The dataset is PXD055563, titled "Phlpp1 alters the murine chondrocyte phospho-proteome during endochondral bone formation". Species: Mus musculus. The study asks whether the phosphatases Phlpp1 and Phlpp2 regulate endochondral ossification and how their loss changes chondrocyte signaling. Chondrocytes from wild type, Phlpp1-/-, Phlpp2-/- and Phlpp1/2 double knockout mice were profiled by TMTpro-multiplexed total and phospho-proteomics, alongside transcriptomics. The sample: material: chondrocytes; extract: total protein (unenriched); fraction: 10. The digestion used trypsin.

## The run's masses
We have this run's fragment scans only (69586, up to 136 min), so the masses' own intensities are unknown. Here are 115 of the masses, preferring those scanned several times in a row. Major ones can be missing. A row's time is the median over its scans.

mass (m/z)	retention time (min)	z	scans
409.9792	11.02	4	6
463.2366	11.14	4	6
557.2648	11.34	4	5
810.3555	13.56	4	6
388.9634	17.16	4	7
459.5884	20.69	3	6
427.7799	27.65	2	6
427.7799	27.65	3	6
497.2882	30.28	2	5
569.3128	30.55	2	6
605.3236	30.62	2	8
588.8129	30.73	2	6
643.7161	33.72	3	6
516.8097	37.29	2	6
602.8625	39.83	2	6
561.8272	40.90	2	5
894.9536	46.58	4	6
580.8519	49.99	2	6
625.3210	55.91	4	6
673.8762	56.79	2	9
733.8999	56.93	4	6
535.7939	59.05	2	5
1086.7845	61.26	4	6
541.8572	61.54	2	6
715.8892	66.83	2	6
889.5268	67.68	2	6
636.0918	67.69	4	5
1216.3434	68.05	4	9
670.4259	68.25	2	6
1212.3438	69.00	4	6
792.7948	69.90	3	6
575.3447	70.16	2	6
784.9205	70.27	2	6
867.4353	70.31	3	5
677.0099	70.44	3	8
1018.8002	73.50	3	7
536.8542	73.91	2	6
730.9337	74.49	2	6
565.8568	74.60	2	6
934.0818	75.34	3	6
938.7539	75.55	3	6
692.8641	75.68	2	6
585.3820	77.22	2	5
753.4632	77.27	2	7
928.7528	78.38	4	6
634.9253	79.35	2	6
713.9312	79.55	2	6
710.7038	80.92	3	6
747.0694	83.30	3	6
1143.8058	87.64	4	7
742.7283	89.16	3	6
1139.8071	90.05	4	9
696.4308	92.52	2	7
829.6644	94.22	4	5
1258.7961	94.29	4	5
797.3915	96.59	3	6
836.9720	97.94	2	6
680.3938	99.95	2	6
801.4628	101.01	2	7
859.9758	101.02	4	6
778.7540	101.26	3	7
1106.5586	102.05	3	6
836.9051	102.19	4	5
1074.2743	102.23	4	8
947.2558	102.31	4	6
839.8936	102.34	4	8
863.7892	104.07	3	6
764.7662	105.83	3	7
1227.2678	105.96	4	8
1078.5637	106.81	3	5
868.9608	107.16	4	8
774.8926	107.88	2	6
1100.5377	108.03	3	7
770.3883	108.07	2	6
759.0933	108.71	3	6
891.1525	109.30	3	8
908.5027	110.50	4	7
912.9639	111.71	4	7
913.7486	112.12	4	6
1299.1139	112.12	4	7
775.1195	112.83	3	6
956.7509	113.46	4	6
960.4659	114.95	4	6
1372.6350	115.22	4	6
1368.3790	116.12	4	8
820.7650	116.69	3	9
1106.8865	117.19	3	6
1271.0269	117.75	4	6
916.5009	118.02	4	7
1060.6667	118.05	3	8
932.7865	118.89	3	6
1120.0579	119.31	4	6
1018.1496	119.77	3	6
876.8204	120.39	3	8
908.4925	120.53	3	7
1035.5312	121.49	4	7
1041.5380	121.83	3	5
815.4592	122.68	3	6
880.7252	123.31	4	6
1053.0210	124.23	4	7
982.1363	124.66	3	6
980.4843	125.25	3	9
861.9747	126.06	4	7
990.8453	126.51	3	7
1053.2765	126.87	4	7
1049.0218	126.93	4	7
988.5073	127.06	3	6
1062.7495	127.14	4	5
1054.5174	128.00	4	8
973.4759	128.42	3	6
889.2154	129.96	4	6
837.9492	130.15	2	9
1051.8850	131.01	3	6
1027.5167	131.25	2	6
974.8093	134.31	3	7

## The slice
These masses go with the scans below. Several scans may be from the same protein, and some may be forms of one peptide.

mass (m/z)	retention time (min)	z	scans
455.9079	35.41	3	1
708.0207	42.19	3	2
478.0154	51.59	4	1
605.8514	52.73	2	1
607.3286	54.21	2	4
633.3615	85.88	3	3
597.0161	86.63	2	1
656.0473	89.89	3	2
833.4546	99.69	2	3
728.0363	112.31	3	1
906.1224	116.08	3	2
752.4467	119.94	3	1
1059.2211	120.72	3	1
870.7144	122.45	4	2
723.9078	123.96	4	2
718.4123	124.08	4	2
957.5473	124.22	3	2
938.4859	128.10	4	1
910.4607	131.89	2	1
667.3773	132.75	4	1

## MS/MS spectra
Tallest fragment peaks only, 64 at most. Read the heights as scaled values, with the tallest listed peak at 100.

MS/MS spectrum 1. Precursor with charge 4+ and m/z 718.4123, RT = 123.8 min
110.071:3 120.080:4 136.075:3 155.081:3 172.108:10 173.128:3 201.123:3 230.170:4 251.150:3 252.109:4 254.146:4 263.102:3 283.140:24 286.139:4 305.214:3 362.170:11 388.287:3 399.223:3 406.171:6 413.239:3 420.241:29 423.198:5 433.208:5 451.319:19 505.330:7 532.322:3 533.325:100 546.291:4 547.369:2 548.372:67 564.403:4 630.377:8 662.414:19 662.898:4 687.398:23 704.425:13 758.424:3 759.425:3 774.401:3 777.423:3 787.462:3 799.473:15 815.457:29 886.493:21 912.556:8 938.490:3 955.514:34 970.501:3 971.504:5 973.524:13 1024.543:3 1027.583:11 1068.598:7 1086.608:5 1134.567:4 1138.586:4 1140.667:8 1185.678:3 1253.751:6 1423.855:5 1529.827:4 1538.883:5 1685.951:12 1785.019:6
Top candidate: [TMTpro]-DIPGQASLVFDVALLDLHNPK[TMTpro]
How sure: confident, 99%
From: Peptidyl-prolyl cis-trans isomerase FKBP9 (Fkbp9, Q9Z247)
Interpreted peaks: 110.07 is Imm-H, 120.08 is Imm-F, 155.08 is internal PG, 173.13 is internal SL-CO, 201.12 is internal SL, 251.15 is internal LH, 252.11 is internal HN, 263.10 is internal FD, 283.14 is internal PGQ, 286.14 is internal DVA, 305.21 is intact tag, 362.17 is internal VFD, 399.22 is internal DVAL, 413.24 is internal ALLD, 420.24 is b1, 433.21 is internal FDVA, 451.32 is y1, 505.33 is a2, 533.33 is b2, 548.37 is y2, 630.38 is b3, 662.41 is y3, 662.90 is y9++, 687.40 is b4, 787.46 is a5, 799.47 is y4, 815.46 is b5, 886.49 is b6, 912.56 is y5, 955.51 is b7-H2O, 973.52 is b7, 1027.58 is y6, 1068.60 is b8-H2O, 1086.61 is b8, 1140.67 is y7, 1185.68 is b9, 1253.75 is y8, 1423.86 is y10, 1529.83 is b12-NH3, 1538.88 is y11, 1685.95 is y12, 1785.02 is y13

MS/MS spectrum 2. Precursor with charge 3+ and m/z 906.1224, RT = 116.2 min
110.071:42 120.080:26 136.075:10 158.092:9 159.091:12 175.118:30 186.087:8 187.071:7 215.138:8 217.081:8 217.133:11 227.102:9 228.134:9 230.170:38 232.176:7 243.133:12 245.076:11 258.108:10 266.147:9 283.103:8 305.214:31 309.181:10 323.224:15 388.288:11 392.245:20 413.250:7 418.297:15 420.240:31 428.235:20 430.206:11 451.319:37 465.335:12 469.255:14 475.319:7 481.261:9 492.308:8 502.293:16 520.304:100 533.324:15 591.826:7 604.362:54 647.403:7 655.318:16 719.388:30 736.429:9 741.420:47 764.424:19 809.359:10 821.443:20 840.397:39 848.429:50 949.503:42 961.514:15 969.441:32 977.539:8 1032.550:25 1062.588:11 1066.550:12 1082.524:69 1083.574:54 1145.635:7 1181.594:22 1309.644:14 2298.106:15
Top candidate: [TMTpro]-SQPFGQLTDEQVIENAGEFFR
How sure: confident, 99%
From: Epithelial discoidin domain-containing receptor 1 (Ddr1, Q03146)
Interpreted peaks: 120.08 is Imm-F, 158.09 is y1-NH3, 175.12 is y1, 258.11 is internal AGE, 305.21 is intact tag, 392.25 is b1, 430.21 is internal QPFG, 469.26 is y3, 492.31 is a2, 502.29 is b2-H2O, 520.30 is b2, 655.32 is y5, 736.43 is a4, 764.42 is b4, 821.44 is b5, 840.40 is y7, 949.50 is b6, 969.44 is y8, 1062.59 is b7, 1082.52 is y9, 1145.64 is b8-H2O, 1181.59 is y10, 1309.64 is y11

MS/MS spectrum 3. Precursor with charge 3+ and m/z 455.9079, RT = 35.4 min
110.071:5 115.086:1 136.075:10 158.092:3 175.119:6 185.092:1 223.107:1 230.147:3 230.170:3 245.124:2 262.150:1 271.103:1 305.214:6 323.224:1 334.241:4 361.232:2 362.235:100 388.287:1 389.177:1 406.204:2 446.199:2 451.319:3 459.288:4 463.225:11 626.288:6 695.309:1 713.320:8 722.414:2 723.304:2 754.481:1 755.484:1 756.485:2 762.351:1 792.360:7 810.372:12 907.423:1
Top candidate: [TMTpro]-GPPPSYGGSSR
How sure: confident, 99%
From: RNA binding motif protein, X-linked-like-1 (Rbmxl1, Q91VM5) (or a close relative)
Interpreted peaks: 136.08 is Imm-Y, 158.09 is y1-NH3, 175.12 is y1, 185.09 is internal PS, 245.12 is y2-NH3, 262.15 is y2, 305.21 is intact tag, 334.24 is a1, 362.24 is b1, 389.18 is y4-NH3, 406.20 is y4, 446.20 is y5-NH3, 459.29 is b2, 463.23 is y5, 626.29 is y6, 695.31 is y7-H2O, 713.32 is y7, 722.41 is b5-H2O, 792.36 is y8-H2O, 810.37 is y8, 907.42 is y9

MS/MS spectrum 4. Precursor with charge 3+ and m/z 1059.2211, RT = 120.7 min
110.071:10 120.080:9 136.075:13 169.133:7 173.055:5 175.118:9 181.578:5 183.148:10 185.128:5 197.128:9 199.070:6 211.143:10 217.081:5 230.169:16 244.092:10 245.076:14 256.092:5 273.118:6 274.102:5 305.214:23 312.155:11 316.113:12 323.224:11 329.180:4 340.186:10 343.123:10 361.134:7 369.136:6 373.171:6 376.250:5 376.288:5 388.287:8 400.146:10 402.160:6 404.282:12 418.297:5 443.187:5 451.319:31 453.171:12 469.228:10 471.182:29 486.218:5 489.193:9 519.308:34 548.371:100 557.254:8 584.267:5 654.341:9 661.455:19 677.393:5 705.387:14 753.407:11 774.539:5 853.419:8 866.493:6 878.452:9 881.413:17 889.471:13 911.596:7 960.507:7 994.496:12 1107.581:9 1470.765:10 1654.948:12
Top candidate: SGTDGAIALTGVDEAYPLEEFQHLLPK[TMTpro]
How sure: probable, 90%
From: Xaa-Pro aminopeptidase 3 (Xpnpep3, B7ZMP1)
Interpreted peaks: 110.07 is Imm-H, 120.08 is Imm-F, 136.08 is Imm-Y, 244.09 is internal DGA, 256.09 is internal GTD-H2O, 274.10 is internal GTD, 305.21 is intact tag, 316.11 is internal DEA, 340.19 is internal PLE, 343.12 is b4-H2O, 361.13 is b4, 373.17 is internal TGVD, 400.15 is b5-H2O, 451.32 is y1, 469.23 is internal PLEE, 471.18 is b6-H2O, 489.19 is b6, 548.37 is y2, 584.27 is b7-H2O, 661.46 is y3, 774.54 is y4, 911.60 is y5, 1107.58 is y16-H2O++, 1654.95 is y11

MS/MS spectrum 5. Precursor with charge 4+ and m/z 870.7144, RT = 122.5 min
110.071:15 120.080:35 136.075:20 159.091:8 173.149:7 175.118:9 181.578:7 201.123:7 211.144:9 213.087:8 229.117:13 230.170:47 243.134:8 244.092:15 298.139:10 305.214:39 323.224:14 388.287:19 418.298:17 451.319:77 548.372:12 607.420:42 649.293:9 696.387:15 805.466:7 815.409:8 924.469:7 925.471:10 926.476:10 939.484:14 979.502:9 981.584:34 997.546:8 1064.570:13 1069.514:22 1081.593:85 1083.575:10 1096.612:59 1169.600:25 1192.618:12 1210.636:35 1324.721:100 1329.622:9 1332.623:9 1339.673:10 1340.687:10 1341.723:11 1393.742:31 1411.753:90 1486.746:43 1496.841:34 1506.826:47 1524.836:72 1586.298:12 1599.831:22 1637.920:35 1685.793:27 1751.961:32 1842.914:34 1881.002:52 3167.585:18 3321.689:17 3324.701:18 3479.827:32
Top candidate: [TMTpro]-K[TMTpro]EDDLDSLINEIFEEPDFDRK[TMTpro]
How sure: confident, 99%
From: Cilia- and flagella-associated protein 418 (Cfap418, Q3UJP5)
Interpreted peaks: 120.08 is Imm-F, 201.12 is internal SL, 213.09 is internal PD, 229.12 is internal DL, 243.13 is internal EI, 244.09 is internal NE, 305.21 is intact tag, 451.32 is y1, 607.42 is y2, 981.58 is b3, 997.55 is b12++, 1064.57 is y6-NH3, 1081.59 is y6, 1096.61 is b4, 1192.62 is y17++, 1210.64 is y7, 1324.72 is b6, 1339.67 is y8, 1340.69 is y8 isotope, 1393.74 is b7-H2O, 1411.75 is b7, 1486.75 is y9, 1496.84 is a8, 1506.83 is b8-H2O, 1524.84 is b8, 1599.83 is y10, 1637.92 is b9, 1751.96 is b10, 1842.91 is y12, 1881.00 is b11, 3479.83 is parent

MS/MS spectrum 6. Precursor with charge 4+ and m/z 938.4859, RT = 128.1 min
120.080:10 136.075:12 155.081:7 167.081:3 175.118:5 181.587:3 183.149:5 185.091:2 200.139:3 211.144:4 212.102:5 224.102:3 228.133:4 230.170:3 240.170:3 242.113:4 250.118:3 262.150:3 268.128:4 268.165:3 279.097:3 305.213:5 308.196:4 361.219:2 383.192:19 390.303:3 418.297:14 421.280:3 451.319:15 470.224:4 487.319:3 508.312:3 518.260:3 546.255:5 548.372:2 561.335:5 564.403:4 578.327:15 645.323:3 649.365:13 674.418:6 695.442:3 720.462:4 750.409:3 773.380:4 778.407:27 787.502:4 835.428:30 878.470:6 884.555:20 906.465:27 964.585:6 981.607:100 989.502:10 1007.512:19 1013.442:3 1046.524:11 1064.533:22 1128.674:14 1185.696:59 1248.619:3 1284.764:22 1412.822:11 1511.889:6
Top candidate: [TMTpro]-LC[Carbamidomethyl]AEGATGPSTEESPGIDYVQVGFPPLLSIVSR
How sure: confident, 99%
From: Gem-associated protein 2 (Gemin2, Q9CQQ4)
Interpreted peaks: 120.08 is Imm-F, 136.08 is Imm-Y, 155.08 is internal GP, 167.08 is internal PS-H2O, 175.12 is y1, 183.15 is internal PL-CO, 185.09 is internal PS, 200.14 is internal VQ-CO, 211.14 is internal PL, 224.10 is internal GPS-H2O, 228.13 is internal VQ, 242.11 is internal GPS, 262.15 is y2, 268.17 is internal PGI, 279.10 is internal DY, 305.21 is intact tag, 308.20 is internal PPL, 361.22 is y3, 383.19 is internal PGID, 390.30 is a1, 418.30 is b1, 421.28 is internal PPLL, 508.31 is internal PPLLS, 546.26 is internal PGIDY, 561.34 is y5, 578.33 is b2, 645.32 is internal PGIDYV, 649.37 is b3, 674.42 is y6, 750.41 is a4, 778.41 is b4, 787.50 is y7, 835.43 is b5, 878.47 is a6, 884.56 is y8, 906.47 is b6, 964.59 is y9-NH3, 981.61 is y9, 989.50 is b7-H2O, 1007.51 is b7, 1046.52 is b8-H2O, 1064.53 is b8, 1128.67 is y10, 1185.70 is y11, 1248.62 is b10, 1284.76 is y12, 1412.82 is y13, 1511.89 is y14

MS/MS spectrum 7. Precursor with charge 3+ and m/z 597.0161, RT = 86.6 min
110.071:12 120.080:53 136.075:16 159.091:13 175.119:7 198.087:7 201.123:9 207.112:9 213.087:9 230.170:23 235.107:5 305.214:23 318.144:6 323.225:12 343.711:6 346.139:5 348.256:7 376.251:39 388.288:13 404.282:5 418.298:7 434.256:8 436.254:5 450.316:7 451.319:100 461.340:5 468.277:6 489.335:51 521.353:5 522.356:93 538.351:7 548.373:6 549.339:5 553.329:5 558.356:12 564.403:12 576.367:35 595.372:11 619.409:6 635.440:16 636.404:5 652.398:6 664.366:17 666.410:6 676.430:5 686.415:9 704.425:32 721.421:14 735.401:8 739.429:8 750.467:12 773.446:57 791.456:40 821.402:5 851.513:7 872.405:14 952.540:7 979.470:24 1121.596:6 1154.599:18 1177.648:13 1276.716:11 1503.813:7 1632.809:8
Top candidate: [TMTpro]-AISQSFTDIAK[TMTpro]
How sure: confident, 99%
From: Phospholipid phosphatase 3 (Plpp3, Q99JY8)
Interpreted peaks: 120.08 is Imm-F, 201.12 is internal IS, 207.11 is internal SF-CO, 235.11 is internal SF, 305.21 is intact tag, 348.26 is a1, 376.25 is b1, 451.32 is y1, 461.34 is a2, 489.34 is b2, 522.36 is y2, 548.37 is a3, 558.36 is b3-H2O, 576.37 is b3, 635.44 is y3, 676.43 is a4, 686.42 is b4-H2O, 704.43 is b4, 750.47 is y4, 773.45 is b5-H2O, 791.46 is b5, 851.51 is y5, 1154.60 is b8

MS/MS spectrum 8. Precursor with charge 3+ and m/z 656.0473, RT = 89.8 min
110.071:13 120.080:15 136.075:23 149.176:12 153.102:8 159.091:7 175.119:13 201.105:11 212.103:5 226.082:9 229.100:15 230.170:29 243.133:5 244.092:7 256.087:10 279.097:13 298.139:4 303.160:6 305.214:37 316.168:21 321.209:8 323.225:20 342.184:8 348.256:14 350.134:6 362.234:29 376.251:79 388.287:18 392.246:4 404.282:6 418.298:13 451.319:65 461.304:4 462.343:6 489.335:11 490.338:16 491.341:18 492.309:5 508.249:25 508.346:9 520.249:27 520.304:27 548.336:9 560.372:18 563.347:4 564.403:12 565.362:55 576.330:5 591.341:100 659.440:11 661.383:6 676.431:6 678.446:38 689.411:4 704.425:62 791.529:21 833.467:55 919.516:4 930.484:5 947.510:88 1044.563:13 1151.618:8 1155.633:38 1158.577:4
Top candidate: [TMTpro]-SGAALENPMLLNK[TMTpro]
How sure: confident, 99%
From: Ubiquitin-like modifier-activating enzyme ATG7 (Atg7, Q9D906)
Interpreted peaks: 201.11 is internal PM-CO, 212.10 is internal NP, 226.08 is internal EN-H2O, 229.10 is internal PM, 243.13 is internal LE, 244.09 is internal EN, 305.21 is intact tag, 342.18 is internal PML, 392.25 is b1, 451.32 is y1, 492.31 is a3, 520.30 is b3, 548.34 is y2-NH3, 563.35 is a4, 565.36 is y2, 591.34 is b4, 676.43 is a5, 678.45 is y3, 704.43 is b5, 791.53 is y4, 833.47 is b6, 919.52 is a7, 930.48 is b7-NH3, 947.51 is b7, 1044.56 is b8, 1158.58 is b9-NH3

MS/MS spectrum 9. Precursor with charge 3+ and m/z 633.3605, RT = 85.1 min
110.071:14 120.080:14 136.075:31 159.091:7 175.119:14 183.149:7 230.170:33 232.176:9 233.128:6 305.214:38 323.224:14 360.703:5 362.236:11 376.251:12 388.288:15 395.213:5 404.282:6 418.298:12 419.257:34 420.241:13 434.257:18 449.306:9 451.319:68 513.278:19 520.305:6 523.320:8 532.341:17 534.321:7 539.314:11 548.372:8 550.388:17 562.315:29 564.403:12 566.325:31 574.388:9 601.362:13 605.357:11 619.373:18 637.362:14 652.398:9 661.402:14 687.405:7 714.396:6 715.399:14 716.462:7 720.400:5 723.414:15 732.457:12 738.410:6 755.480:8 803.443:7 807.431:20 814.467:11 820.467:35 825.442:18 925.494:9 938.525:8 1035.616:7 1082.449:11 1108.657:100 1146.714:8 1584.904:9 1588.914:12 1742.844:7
Top candidate: [TMTpro]-NLSLTSSAPPLPSPGR
How sure: confident, 99%
From: WAS/WASL-interacting protein family member 1 (Wipf1, Q8K1I7)
Interpreted peaks: 175.12 is y1, 305.21 is intact tag, 419.26 is b1, 513.28 is y5, 532.34 is b2, 601.36 is b3-H2O, 619.37 is b3, 723.41 is y7, 732.46 is b4, 803.44 is y8-NH3, 820.47 is y8

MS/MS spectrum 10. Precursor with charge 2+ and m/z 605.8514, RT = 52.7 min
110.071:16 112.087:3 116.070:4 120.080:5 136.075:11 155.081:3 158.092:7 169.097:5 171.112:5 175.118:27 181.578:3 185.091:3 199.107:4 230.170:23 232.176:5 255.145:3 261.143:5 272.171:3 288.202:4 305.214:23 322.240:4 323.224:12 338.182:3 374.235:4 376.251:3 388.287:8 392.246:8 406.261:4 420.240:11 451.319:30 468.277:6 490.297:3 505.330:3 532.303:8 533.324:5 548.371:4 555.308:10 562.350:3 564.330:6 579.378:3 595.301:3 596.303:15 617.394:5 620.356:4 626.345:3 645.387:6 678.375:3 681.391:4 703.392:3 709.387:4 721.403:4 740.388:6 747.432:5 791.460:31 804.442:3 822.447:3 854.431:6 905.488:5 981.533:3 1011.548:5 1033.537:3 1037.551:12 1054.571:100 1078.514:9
Top candidate: [TMTpro]-DISTTTIR
How sure: confident, 99%
From: UPF0489 protein C5orf22 homolog (Q8BGC1)
Interpreted peaks: 112.09 is Imm-R-NH3, 158.09 is y1-NH3, 175.12 is y1, 288.20 is y2, 305.21 is intact tag, 392.25 is a1, 420.24 is b1, 490.30 is y4, 505.33 is a2, 533.32 is b2, 620.36 is b3, 678.38 is y6, 703.39 is b4-H2O, 721.40 is b4, 791.46 is y7, 804.44 is b5-H2O, 822.45 is b5, 905.49 is b6-H2O

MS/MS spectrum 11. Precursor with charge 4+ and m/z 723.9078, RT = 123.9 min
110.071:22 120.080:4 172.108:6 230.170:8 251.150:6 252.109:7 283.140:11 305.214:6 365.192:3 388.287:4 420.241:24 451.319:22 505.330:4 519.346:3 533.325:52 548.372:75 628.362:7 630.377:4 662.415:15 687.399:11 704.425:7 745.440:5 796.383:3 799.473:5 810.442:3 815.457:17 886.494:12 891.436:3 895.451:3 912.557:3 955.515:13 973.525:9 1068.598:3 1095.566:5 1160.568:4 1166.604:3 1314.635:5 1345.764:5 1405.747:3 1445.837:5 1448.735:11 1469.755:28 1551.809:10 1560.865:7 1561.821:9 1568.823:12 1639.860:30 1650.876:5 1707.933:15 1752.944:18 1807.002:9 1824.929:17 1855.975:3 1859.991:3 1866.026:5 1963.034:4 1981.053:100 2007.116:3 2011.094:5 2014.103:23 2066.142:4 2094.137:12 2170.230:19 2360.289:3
Relative to scan 1, this peptide measures about 21.98 Da heavier. Shared peaks include scan 1's b5, b6, b7, y1, y2, y3, y4 and y5. Moved by the same mass: that scan's y11 to 1560.87, y12 to 1707.93, y13 to 1807.00.
Top candidate: [TMTpro]-DIPGQASLVFDVALLDLHNPK[TMTpro] and a sodium ion in place of a proton (+21.982 Da), position not fixed by the fragments
How sure: probable, 90%
From: Peptidyl-prolyl cis-trans isomerase FKBP9 (Fkbp9, Q9Z247)
Interpreted peaks: 110.07 is Imm-H, 120.08 is Imm-F, 251.15 is internal LH, 252.11 is internal HN, 283.14 is internal PGQ, 305.21 is intact tag, 365.19 is internal LHN, 420.24 is b1, 451.32 is y1, 505.33 is a2, 533.33 is b2, 548.37 is y2, 630.38 is b3, 662.42 is y3, 687.40 is b4, 799.47 is y4, 815.46 is b5, 886.49 is b6, 912.56 is y5, 955.52 is b7-H2O, 973.53 is b7, 1068.60 is b8-H2O, 1469.76 is b11, 1551.81 is b12-NH3, 1560.87 is y11, 1568.82 is b12, 1639.86 is b13, 1707.93 is y12, 1752.94 is b14, 1807.00 is y13, 1866.03 is b15, 1963.03 is b16-H2O, 1981.05 is b16, 2007.12 is y15, 2066.14 is a17, 2094.14 is b17, 2360.29 is y19

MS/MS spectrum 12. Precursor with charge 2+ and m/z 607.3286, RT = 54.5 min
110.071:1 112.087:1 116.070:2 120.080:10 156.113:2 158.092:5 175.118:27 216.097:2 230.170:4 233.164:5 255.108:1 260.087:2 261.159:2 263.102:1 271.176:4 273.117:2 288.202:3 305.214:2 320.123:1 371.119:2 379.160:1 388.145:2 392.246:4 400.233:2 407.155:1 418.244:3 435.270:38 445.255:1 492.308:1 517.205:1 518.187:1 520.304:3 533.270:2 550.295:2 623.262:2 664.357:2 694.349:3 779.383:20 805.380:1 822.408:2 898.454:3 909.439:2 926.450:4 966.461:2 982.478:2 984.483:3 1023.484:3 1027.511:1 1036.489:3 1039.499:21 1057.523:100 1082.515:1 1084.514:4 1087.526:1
Top candidate: [TMTpro]-SQSGDFLR
How sure: confident, 99%
From: Peptidyl-prolyl cis-trans isomerase FKBP9 (Fkbp9, Q9Z247)
Interpreted peaks: 112.09 is Imm-R-NH3, 120.08 is Imm-F, 158.09 is y1-NH3, 175.12 is y1, 216.10 is internal QS, 233.16 is internal FL-CO, 255.11 is internal QSG-H2O, 260.09 is internal SGD, 261.16 is internal FL, 263.10 is internal DF, 271.18 is y2-NH3, 273.12 is internal QSG, 288.20 is y2, 305.21 is intact tag, 320.12 is internal GDF, 388.15 is internal QSGD, 392.25 is b1, 407.16 is internal SGDF, 418.24 is y3-NH3, 435.27 is y3, 492.31 is a2, 520.30 is b2, 533.27 is y4-NH3, 550.30 is y4, 664.36 is b4, 694.35 is y6, 779.38 is b5, 805.38 is y7-NH3, 822.41 is y7, 898.45 is a6, 926.45 is b6

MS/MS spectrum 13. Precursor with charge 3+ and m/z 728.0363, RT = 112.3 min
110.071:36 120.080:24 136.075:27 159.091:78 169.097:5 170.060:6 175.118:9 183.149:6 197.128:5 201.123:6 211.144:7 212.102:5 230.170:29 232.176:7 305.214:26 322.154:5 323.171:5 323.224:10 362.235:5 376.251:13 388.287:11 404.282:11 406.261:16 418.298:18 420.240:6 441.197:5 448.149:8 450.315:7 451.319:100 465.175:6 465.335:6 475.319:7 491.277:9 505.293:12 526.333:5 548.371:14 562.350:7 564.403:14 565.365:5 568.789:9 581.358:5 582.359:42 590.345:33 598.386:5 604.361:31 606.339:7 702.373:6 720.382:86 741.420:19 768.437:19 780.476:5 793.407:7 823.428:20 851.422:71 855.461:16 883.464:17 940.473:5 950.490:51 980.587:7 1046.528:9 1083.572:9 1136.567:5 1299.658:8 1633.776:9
Top candidate: [TMTpro]-AETNMVWYDWMK[TMTpro]
How sure: confident, 99%
From: Xaa-Pro aminopeptidase 3 (Xpnpep3, B7ZMP1)
Interpreted peaks: 136.08 is Imm-Y, 159.09 is Imm-W, 305.21 is intact tag, 376.25 is b1, 451.32 is y1, 465.18 is internal WYD, 505.29 is b2, 582.36 is y2, 606.34 is b3, 702.37 is b4-H2O, 720.38 is b4, 768.44 is y3, 823.43 is a5, 851.42 is b5, 883.46 is y4, 950.49 is b6, 1046.53 is y5, 1136.57 is b7

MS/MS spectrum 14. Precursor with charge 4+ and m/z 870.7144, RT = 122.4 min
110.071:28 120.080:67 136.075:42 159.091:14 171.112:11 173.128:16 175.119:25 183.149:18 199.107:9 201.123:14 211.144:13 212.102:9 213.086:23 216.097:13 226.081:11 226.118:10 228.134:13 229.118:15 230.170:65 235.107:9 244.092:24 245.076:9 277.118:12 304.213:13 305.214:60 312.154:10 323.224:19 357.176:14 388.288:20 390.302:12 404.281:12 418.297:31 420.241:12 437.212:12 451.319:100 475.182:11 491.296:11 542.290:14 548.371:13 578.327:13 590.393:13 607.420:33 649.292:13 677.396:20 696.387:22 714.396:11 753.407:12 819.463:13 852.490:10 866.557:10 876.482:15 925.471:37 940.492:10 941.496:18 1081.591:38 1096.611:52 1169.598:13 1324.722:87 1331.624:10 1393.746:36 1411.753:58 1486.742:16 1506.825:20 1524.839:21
The same precursor as scan 5 and at about the same time. Recurring here: scan 5's b4, b6, b7, b8, y1, y2, y6 and y9.
Top candidate: [TMTpro]-K[TMTpro]EDDLDSLINEIFEEPDFDRK[TMTpro]
How sure: confident, 99%
From: Cilia- and flagella-associated protein 418 (Cfap418, Q3UJP5)
Interpreted peaks: 120.08 is Imm-F, 173.13 is internal SL-CO, 201.12 is internal SL, 213.09 is internal PD, 216.10 is internal NE-CO, 226.08 is internal NE-H2O, 228.13 is internal IN, 229.12 is internal DL, 244.09 is internal NE, 245.08 is internal ED, 277.12 is internal FE, 304.21 is y2++, 305.21 is intact tag, 357.18 is internal INE, 451.32 is y1, 475.18 is internal PDFD, 491.30 is b3++, 590.39 is y2-NH3, 607.42 is y2, 819.46 is b9++, 852.49 is y4-NH3, 866.56 is b2, 876.48 is b10++, 1081.59 is y6, 1096.61 is b4, 1324.72 is b6, 1393.75 is b7-H2O, 1411.75 is b7, 1486.74 is y9, 1506.83 is b8-H2O, 1524.84 is b8

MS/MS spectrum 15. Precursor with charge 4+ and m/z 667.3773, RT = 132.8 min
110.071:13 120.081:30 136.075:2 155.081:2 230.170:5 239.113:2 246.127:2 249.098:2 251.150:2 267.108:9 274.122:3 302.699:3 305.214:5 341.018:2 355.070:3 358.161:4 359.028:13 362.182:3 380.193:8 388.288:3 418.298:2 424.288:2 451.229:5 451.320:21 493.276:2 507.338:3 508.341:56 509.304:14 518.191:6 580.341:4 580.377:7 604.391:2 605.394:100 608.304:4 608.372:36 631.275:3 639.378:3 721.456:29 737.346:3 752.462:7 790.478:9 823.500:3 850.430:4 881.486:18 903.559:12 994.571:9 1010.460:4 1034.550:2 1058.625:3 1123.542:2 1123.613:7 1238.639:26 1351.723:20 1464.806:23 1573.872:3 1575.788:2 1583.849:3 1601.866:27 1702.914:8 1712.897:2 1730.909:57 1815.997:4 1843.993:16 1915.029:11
Top candidate: [TMTpro]-FGVIC[Carbamidomethyl]LEDLIHEIAFPGK[TMTpro]
How sure: confident, 99%
From: Large ribosomal subunit protein uL30-like 1 (Rpl7l1, Q9D8M4)
Interpreted peaks: 110.07 is Imm-H, 120.08 is Imm-F, 155.08 is internal PG, 239.11 is internal HE-CO, 246.13 is internal IC[Carbamidomethyl]-CO, 249.10 is internal HE-H2O, 251.15 is internal IH, 267.11 is internal HE, 274.12 is internal IC[Carbamidomethyl], 305.21 is intact tag, 358.16 is internal LED, 362.18 is internal IHE-H2O, 380.19 is internal IHE, 424.29 is a1, 451.23 is internal HEIA, 451.32 is y1, 493.28 is internal LIHE, 508.34 is y2, 509.30 is b2, 518.19 is internal C[Carbamidomethyl]LED, 580.38 is a3, 605.39 is y3, 608.37 is b3, 721.46 is b4, 752.46 is y4, 823.50 is y5, 881.49 is b5, 994.57 is b6, 1123.61 is b7, 1238.64 is b8, 1351.72 is b9, 1464.81 is b10, 1573.87 is a11, 1583.85 is b11-H2O, 1601.87 is b11, 1702.91 is a12, 1712.90 is b12-H2O, 1730.91 is b12, 1816.00 is a13, 1843.99 is b13, 1915.03 is b14

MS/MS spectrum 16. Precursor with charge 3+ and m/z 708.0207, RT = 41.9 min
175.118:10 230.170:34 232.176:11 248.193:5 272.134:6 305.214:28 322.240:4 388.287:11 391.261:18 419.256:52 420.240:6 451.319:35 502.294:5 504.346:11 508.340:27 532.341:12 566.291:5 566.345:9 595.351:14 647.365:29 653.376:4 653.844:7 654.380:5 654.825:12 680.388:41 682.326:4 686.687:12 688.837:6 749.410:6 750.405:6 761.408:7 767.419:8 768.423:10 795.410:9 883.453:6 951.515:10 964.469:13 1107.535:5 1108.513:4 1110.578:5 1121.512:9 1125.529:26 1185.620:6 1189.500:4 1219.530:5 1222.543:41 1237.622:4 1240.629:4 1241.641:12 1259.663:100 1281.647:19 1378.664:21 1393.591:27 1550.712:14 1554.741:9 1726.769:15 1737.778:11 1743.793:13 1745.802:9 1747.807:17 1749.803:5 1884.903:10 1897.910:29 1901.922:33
Top candidate: [TMTpro]-NM[Oxidation]FTNQDRN[Deamidated]GDGK[TMTpro]
How sure: confident, 99%
From: Peptidyl-prolyl cis-trans isomerase FKBP9 (Fkbp9, Q9Z247)
Interpreted peaks: 305.21 is intact tag, 391.26 is a1, 419.26 is b1, 451.32 is y1, 502.29 is b2-CH4SO, 508.34 is y2, 566.29 is b2, 654.83 is y9++, 680.39 is y4, 686.69 is parent-CH4SO+++, 750.41 is b4-CH4SO, 795.41 is y5, 951.52 is y6, 1107.54 is b7-CH4SO, 1378.66 is b9-CH4SO, 1550.71 is b11-CH4SO

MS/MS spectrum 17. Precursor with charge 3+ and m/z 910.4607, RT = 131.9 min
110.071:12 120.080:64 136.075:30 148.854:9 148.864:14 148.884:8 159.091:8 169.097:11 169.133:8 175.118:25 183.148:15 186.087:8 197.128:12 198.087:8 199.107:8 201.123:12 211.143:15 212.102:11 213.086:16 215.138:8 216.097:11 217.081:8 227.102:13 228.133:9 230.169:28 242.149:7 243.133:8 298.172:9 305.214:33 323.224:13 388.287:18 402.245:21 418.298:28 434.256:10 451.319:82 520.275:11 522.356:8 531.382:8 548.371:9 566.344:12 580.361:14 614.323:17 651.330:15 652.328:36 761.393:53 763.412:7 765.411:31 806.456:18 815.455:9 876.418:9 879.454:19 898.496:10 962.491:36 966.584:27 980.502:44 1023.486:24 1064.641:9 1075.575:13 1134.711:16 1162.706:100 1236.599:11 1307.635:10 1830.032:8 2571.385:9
Top candidate: [TMTpro]-EM[Oxidation]ALNTLSEIANVFDFPDLNR
How sure: confident, 99%
From: Serine/threonine-protein kinase ATR (Atr, Q9JKK8)
Interpreted peaks: 120.08 is Imm-F, 175.12 is y1, 305.21 is intact tag, 402.25 is y3, 434.26 is b1, 614.32 is y5, 652.33 is b3, 761.39 is y6, 765.41 is b4, 815.46 is b5-CH4SO, 876.42 is y7, 879.45 is b5, 962.49 is b6-H2O, 980.50 is b6, 1023.49 is y8, 1075.58 is b7-H2O, 1236.60 is y10, 1307.64 is y11

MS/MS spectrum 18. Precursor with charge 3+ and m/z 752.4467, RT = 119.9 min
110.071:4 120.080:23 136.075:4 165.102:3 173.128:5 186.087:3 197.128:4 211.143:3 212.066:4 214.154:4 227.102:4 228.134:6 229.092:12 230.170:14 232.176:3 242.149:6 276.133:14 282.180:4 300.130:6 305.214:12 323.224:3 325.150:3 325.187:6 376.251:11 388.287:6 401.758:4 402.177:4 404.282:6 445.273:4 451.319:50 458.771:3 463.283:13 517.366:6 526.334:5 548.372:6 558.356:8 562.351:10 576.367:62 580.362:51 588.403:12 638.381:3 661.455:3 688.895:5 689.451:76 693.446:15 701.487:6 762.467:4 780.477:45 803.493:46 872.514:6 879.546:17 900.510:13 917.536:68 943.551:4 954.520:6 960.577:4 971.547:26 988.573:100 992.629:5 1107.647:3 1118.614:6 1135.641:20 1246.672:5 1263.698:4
Top candidate: [TMTpro]-ASLINNAFQLVSIEK[TMTpro]
How sure: confident, 99%
From: Endoplasmic reticulum aminopeptidase 1 (Erap1, Q9EQH2)
Interpreted peaks: 120.08 is Imm-F, 186.09 is internal NA, 214.15 is internal QL-CO, 228.13 is internal IN, 229.09 is internal NN, 242.15 is internal QL, 276.13 is internal FQ, 300.13 is internal NNA, 305.21 is intact tag, 376.25 is b1, 445.27 is b2-H2O, 451.32 is y1, 463.28 is b2, 548.37 is a3, 558.36 is b3-H2O, 562.35 is y2-H2O, 576.37 is b3, 580.36 is y2, 661.46 is a4, 689.45 is b4, 693.45 is y3, 762.47 is y4-H2O, 780.48 is y4, 803.49 is b5, 879.55 is y5, 900.51 is b6-NH3, 917.54 is b6, 960.58 is a7, 971.55 is b7-NH3, 988.57 is b7, 992.63 is y6, 1107.65 is a8, 1118.61 is b8-NH3, 1135.64 is b8, 1246.67 is b9-NH3, 1263.70 is b9

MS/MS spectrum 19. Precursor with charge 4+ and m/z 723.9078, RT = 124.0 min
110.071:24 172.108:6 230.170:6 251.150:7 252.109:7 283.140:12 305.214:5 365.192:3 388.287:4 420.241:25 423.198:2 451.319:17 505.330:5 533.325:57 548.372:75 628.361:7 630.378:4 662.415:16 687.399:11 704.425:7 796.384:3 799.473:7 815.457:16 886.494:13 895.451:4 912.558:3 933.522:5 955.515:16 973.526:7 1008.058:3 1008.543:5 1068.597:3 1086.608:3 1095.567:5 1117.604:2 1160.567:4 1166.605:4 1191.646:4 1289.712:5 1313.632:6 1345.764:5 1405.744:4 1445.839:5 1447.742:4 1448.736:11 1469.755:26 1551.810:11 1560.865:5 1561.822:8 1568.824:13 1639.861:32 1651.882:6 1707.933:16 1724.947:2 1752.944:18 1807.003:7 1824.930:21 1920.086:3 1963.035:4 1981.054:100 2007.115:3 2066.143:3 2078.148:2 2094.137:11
Same precursor as scan 11 and at about the same time. Shared peaks include scan 11's y2, y3, y4, y5, y11, y12, y13 and y15.
Top candidate: [TMTpro]-DIPGQASLVFDVALLDLHNPK[TMTpro] with a sodium ion in place of a proton (+21.982 Da) (unlocalised)
How sure: probable, 90%
From: Peptidyl-prolyl cis-trans isomerase FKBP9 (Fkbp9, Q9Z247)
Interpreted peaks: 110.07 is Imm-H, 251.15 is internal LH, 252.11 is internal HN, 283.14 is internal PGQ, 305.21 is intact tag, 365.19 is internal LHN, 420.24 is b1, 451.32 is y1, 505.33 is a2, 533.33 is b2, 548.37 is y2, 630.38 is b3, 662.42 is y3, 687.40 is b4, 799.47 is y4, 815.46 is b5, 886.49 is b6, 912.56 is y5, 955.52 is b7-H2O, 973.53 is b7, 1068.60 is b8-H2O, 1086.61 is b8, 1469.76 is b11, 1551.81 is b12-NH3, 1560.87 is y11, 1568.82 is b12, 1639.86 is b13, 1707.93 is y12, 1724.95 is a14, 1752.94 is b14, 1807.00 is y13, 1920.09 is y14, 1963.04 is b16-H2O, 1981.05 is b16, 2007.12 is y15, 2066.14 is a17, 2078.15 is y16, 2094.14 is b17

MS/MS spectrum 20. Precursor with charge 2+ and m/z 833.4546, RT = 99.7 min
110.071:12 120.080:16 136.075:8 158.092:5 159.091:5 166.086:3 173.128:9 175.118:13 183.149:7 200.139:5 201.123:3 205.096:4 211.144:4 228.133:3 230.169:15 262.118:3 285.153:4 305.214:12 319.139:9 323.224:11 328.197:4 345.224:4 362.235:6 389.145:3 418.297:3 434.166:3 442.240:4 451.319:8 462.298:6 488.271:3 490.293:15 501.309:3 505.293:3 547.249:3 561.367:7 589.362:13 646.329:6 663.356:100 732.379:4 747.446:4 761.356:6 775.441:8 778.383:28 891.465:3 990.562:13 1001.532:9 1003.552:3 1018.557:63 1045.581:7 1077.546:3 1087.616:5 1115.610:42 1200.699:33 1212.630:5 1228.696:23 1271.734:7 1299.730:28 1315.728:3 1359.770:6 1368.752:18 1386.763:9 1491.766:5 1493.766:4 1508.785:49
Top candidate: [TMTpro]-GQVWIN[Deamidated]GFNLGR
How sure: confident, 99%
From: Beta-galactosidase (Glb1, P23780) (or a close relative)
Interpreted peaks: 120.08 is Imm-F, 158.09 is y1-NH3, 159.09 is Imm-W, 175.12 is y1, 285.15 is internal NLG, 305.21 is intact tag, 319.14 is internal GFN, 328.20 is y3-NH3, 345.22 is y3, 362.24 is b1, 434.17 is internal N[Deamidated]GFN, 442.24 is y4-NH3, 462.30 is a2, 490.29 is b2, 561.37 is a3, 589.36 is b3, 646.33 is y6-NH3, 663.36 is y6, 747.45 is a4, 761.36 is y7-NH3, 775.44 is b4, 778.38 is y7, 891.47 is y8, 1003.55 is b6, 1077.55 is y9

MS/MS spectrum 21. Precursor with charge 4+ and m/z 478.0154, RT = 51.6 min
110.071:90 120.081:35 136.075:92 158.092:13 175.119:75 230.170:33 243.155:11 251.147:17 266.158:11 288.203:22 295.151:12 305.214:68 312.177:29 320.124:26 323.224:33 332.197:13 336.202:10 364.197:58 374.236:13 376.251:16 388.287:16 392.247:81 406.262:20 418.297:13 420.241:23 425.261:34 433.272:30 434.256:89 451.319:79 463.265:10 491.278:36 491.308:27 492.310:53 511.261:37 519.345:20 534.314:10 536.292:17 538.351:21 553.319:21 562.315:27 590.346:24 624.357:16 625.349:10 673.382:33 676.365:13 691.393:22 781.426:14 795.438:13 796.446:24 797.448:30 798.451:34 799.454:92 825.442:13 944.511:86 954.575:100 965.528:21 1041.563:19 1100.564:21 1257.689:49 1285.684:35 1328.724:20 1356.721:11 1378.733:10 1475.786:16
Top candidate: [TMTpro]-EPEQRPPFAQLHR
How sure: confident, 99%
From: Epithelial discoidin domain-containing receptor 1 (Ddr1, Q03146)
Interpreted peaks: 110.07 is Imm-H, 120.08 is Imm-F, 158.09 is y1-NH3, 175.12 is y1, 295.15 is y2-NH3, 305.21 is intact tag, 312.18 is y2, 406.26 is a1, 425.26 is y3, 434.26 is b1, 511.26 is internal PEQR, 536.29 is y4-NH3, 553.32 is y4, 624.36 is y5, 625.35 is y10++, 944.51 is b5, 965.53 is y8, 1041.56 is b6, 1257.69 is a8, 1285.68 is b8, 1328.72 is a9, 1356.72 is b9, 1378.73 is y11, 1475.79 is y12

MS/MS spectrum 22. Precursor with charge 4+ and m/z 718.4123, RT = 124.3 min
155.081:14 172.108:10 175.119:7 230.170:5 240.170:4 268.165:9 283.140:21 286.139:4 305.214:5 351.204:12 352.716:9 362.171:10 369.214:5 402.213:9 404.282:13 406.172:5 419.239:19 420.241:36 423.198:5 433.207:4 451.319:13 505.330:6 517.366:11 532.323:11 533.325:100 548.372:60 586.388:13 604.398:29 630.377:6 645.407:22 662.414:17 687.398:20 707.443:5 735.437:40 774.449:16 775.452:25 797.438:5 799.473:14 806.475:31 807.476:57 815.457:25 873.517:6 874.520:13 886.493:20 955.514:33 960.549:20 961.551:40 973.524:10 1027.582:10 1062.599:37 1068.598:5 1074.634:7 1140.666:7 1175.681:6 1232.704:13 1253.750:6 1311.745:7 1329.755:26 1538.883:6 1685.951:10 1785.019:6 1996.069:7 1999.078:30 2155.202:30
Same precursor as scan 1. Shared peaks include that scan's y3, y4, y6, y7, y8, y11, y12 and y13.
Top candidate: [TMTpro]-DIPGQASLVFDVALLDLHNPK[TMTpro]
How sure: confident, 99%
From: Peptidyl-prolyl cis-trans isomerase FKBP9 (Fkbp9, Q9Z247)
Interpreted peaks: 268.17 is internal IPG, 283.14 is internal PGQ, 286.14 is internal DVA, 305.21 is intact tag, 362.17 is internal VFD, 420.24 is b1, 433.21 is internal FDVA, 451.32 is y1, 505.33 is a2, 533.33 is b2, 548.37 is y2, 630.38 is b3, 662.41 is y3, 687.40 is b4, 797.44 is b5-H2O, 799.47 is y4, 815.46 is b5, 886.49 is b6, 955.51 is b7-H2O, 973.52 is b7, 1027.58 is y6, 1068.60 is b8-H2O, 1140.67 is y7, 1253.75 is y8, 1538.88 is y11, 1685.95 is y12, 1785.02 is y13

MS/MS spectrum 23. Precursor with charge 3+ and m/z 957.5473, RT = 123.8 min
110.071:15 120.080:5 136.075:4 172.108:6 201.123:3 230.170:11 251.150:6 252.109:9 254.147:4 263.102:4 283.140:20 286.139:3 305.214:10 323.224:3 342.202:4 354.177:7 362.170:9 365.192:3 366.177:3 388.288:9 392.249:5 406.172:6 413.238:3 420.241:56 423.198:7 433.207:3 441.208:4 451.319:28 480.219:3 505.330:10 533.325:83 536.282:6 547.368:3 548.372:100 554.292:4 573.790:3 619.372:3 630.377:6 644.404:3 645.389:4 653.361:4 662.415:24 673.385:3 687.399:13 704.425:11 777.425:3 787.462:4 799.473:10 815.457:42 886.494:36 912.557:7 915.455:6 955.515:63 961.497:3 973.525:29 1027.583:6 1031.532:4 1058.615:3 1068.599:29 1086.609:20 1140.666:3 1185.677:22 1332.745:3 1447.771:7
The same neutral mass as scan 1, at another charge and at about the same time. The peaks in common include scan 1's b9, y1, y2, y3, y4, y5, y6 and y7.
Top candidate: [TMTpro]-DIPGQASLVFDVALLDLHNPK[TMTpro]
How sure: confident, 99%
From: Peptidyl-prolyl cis-trans isomerase FKBP9 (Fkbp9, Q9Z247)
Interpreted peaks: 110.07 is Imm-H, 120.08 is Imm-F, 201.12 is internal SL, 251.15 is internal LH, 252.11 is internal HN, 263.10 is internal FD, 283.14 is internal PGQ, 286.14 is internal DVA, 305.21 is intact tag, 342.20 is internal LLD, 354.18 is internal PGQA, 362.17 is internal VFD, 365.19 is internal LHN, 366.18 is internal DLH, 392.25 is a1, 413.24 is internal ALLD, 420.24 is b1, 433.21 is internal FDVA, 441.21 is internal PGQAS, 451.32 is y1, 480.22 is internal DLHN, 505.33 is a2, 533.33 is b2, 548.37 is y2, 554.29 is internal PGQASL, 630.38 is b3, 644.40 is y3-H2O, 645.39 is y3-NH3, 662.42 is y3, 687.40 is b4, 787.46 is a5, 799.47 is y4, 815.46 is b5, 886.49 is b6, 912.56 is y5, 955.52 is b7-H2O, 973.53 is b7, 1027.58 is y6, 1058.62 is a8, 1068.60 is b8-H2O, 1086.61 is b8, 1140.67 is y7, 1185.68 is b9, 1332.75 is b10, 1447.77 is b11

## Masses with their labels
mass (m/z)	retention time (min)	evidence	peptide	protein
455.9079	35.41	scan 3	[TMTpro]-GPPPSYGGSSR	Rbmxl1 (or a close relative)
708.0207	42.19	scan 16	[TMTpro]-NM[Oxidation]FTNQDRN[Deamidated]GDGK[TMTpro]	Fkbp9
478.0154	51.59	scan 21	[TMTpro]-EPEQRPPFAQLHR	Ddr1
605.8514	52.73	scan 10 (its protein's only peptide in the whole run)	[TMTpro]-DISTTTIR	UPF0489 protein C5orf22 homolog (Q8BGC1) (rests on one peptide)
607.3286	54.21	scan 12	[TMTpro]-SQSGDFLR	Fkbp9
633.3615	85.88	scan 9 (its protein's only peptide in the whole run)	[TMTpro]-NLSLTSSAPPLPSPGR	Wipf1 (rests on one peptide)
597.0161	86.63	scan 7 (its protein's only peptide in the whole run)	[TMTpro]-AISQSFTDIAK[TMTpro]	Plpp3 (rests on one peptide)
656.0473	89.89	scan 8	[TMTpro]-SGAALENPMLLNK[TMTpro]	Atg7
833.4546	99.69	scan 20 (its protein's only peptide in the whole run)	[TMTpro]-GQVWIN[Deamidated]GFNLGR	Glb1 (or a close relative) (rests on one peptide)
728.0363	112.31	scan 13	[TMTpro]-AETNMVWYDWMK[TMTpro]	Xpnpep3
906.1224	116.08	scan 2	[TMTpro]-SQPFGQLTDEQVIENAGEFFR	Ddr1
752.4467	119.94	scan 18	[TMTpro]-ASLINNAFQLVSIEK[TMTpro]	Erap1
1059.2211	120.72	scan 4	SGTDGAIALTGVDEAYPLEEFQHLLPK[TMTpro]	Xpnpep3
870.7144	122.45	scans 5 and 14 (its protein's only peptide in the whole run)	[TMTpro]-K[TMTpro]EDDLDSLINEIFEEPDFDRK[TMTpro]	Cfap418 (rests on one peptide)
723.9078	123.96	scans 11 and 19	[TMTpro]-DIPGQASLVFDVALLDLHNPK[TMTpro], carrying a sodium ion in place of a proton (+21.982 Da) at an undetermined site	Fkbp9
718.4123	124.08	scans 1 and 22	[TMTpro]-DIPGQASLVFDVALLDLHNPK[TMTpro]	Fkbp9
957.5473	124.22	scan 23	[TMTpro]-DIPGQASLVFDVALLDLHNPK[TMTpro]	Fkbp9
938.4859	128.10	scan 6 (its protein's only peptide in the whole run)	[TMTpro]-LC[Carbamidomethyl]AEGATGPSTEESPGIDYVQVGFPPLLSIVSR	Gemin2 (rests on one peptide)
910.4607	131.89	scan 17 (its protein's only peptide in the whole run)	[TMTpro]-EM[Oxidation]ALNTLSEIANVFDFPDLNR	Atr (rests on one peptide)
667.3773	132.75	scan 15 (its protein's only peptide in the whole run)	[TMTpro]-FGVIC[Carbamidomethyl]LEDLIHEIAFPGK[TMTpro]	Rpl7l1 (rests on one peptide)

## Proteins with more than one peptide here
- Scans 1, 11, 12, 16, 19, 22 and 23: 3 peptides of Peptidyl-prolyl cis-trans isomerase FKBP9 (Fkbp9, Q9Z247). These scans cover residues 237-257, 275-282 and 540-552 of its 570 residues.
- Scans 2 and 21: 2 peptides of Epithelial discoidin domain-containing receptor 1 (Ddr1, Q03146). These scans cover residues 840-860 and 889-901 of its 911 residues.
- Scans 4 and 13: 2 peptides of Xaa-Pro aminopeptidase 3 (Xpnpep3, B7ZMP1). These scans cover residues 168-194 and 197-208 of its 506 residues.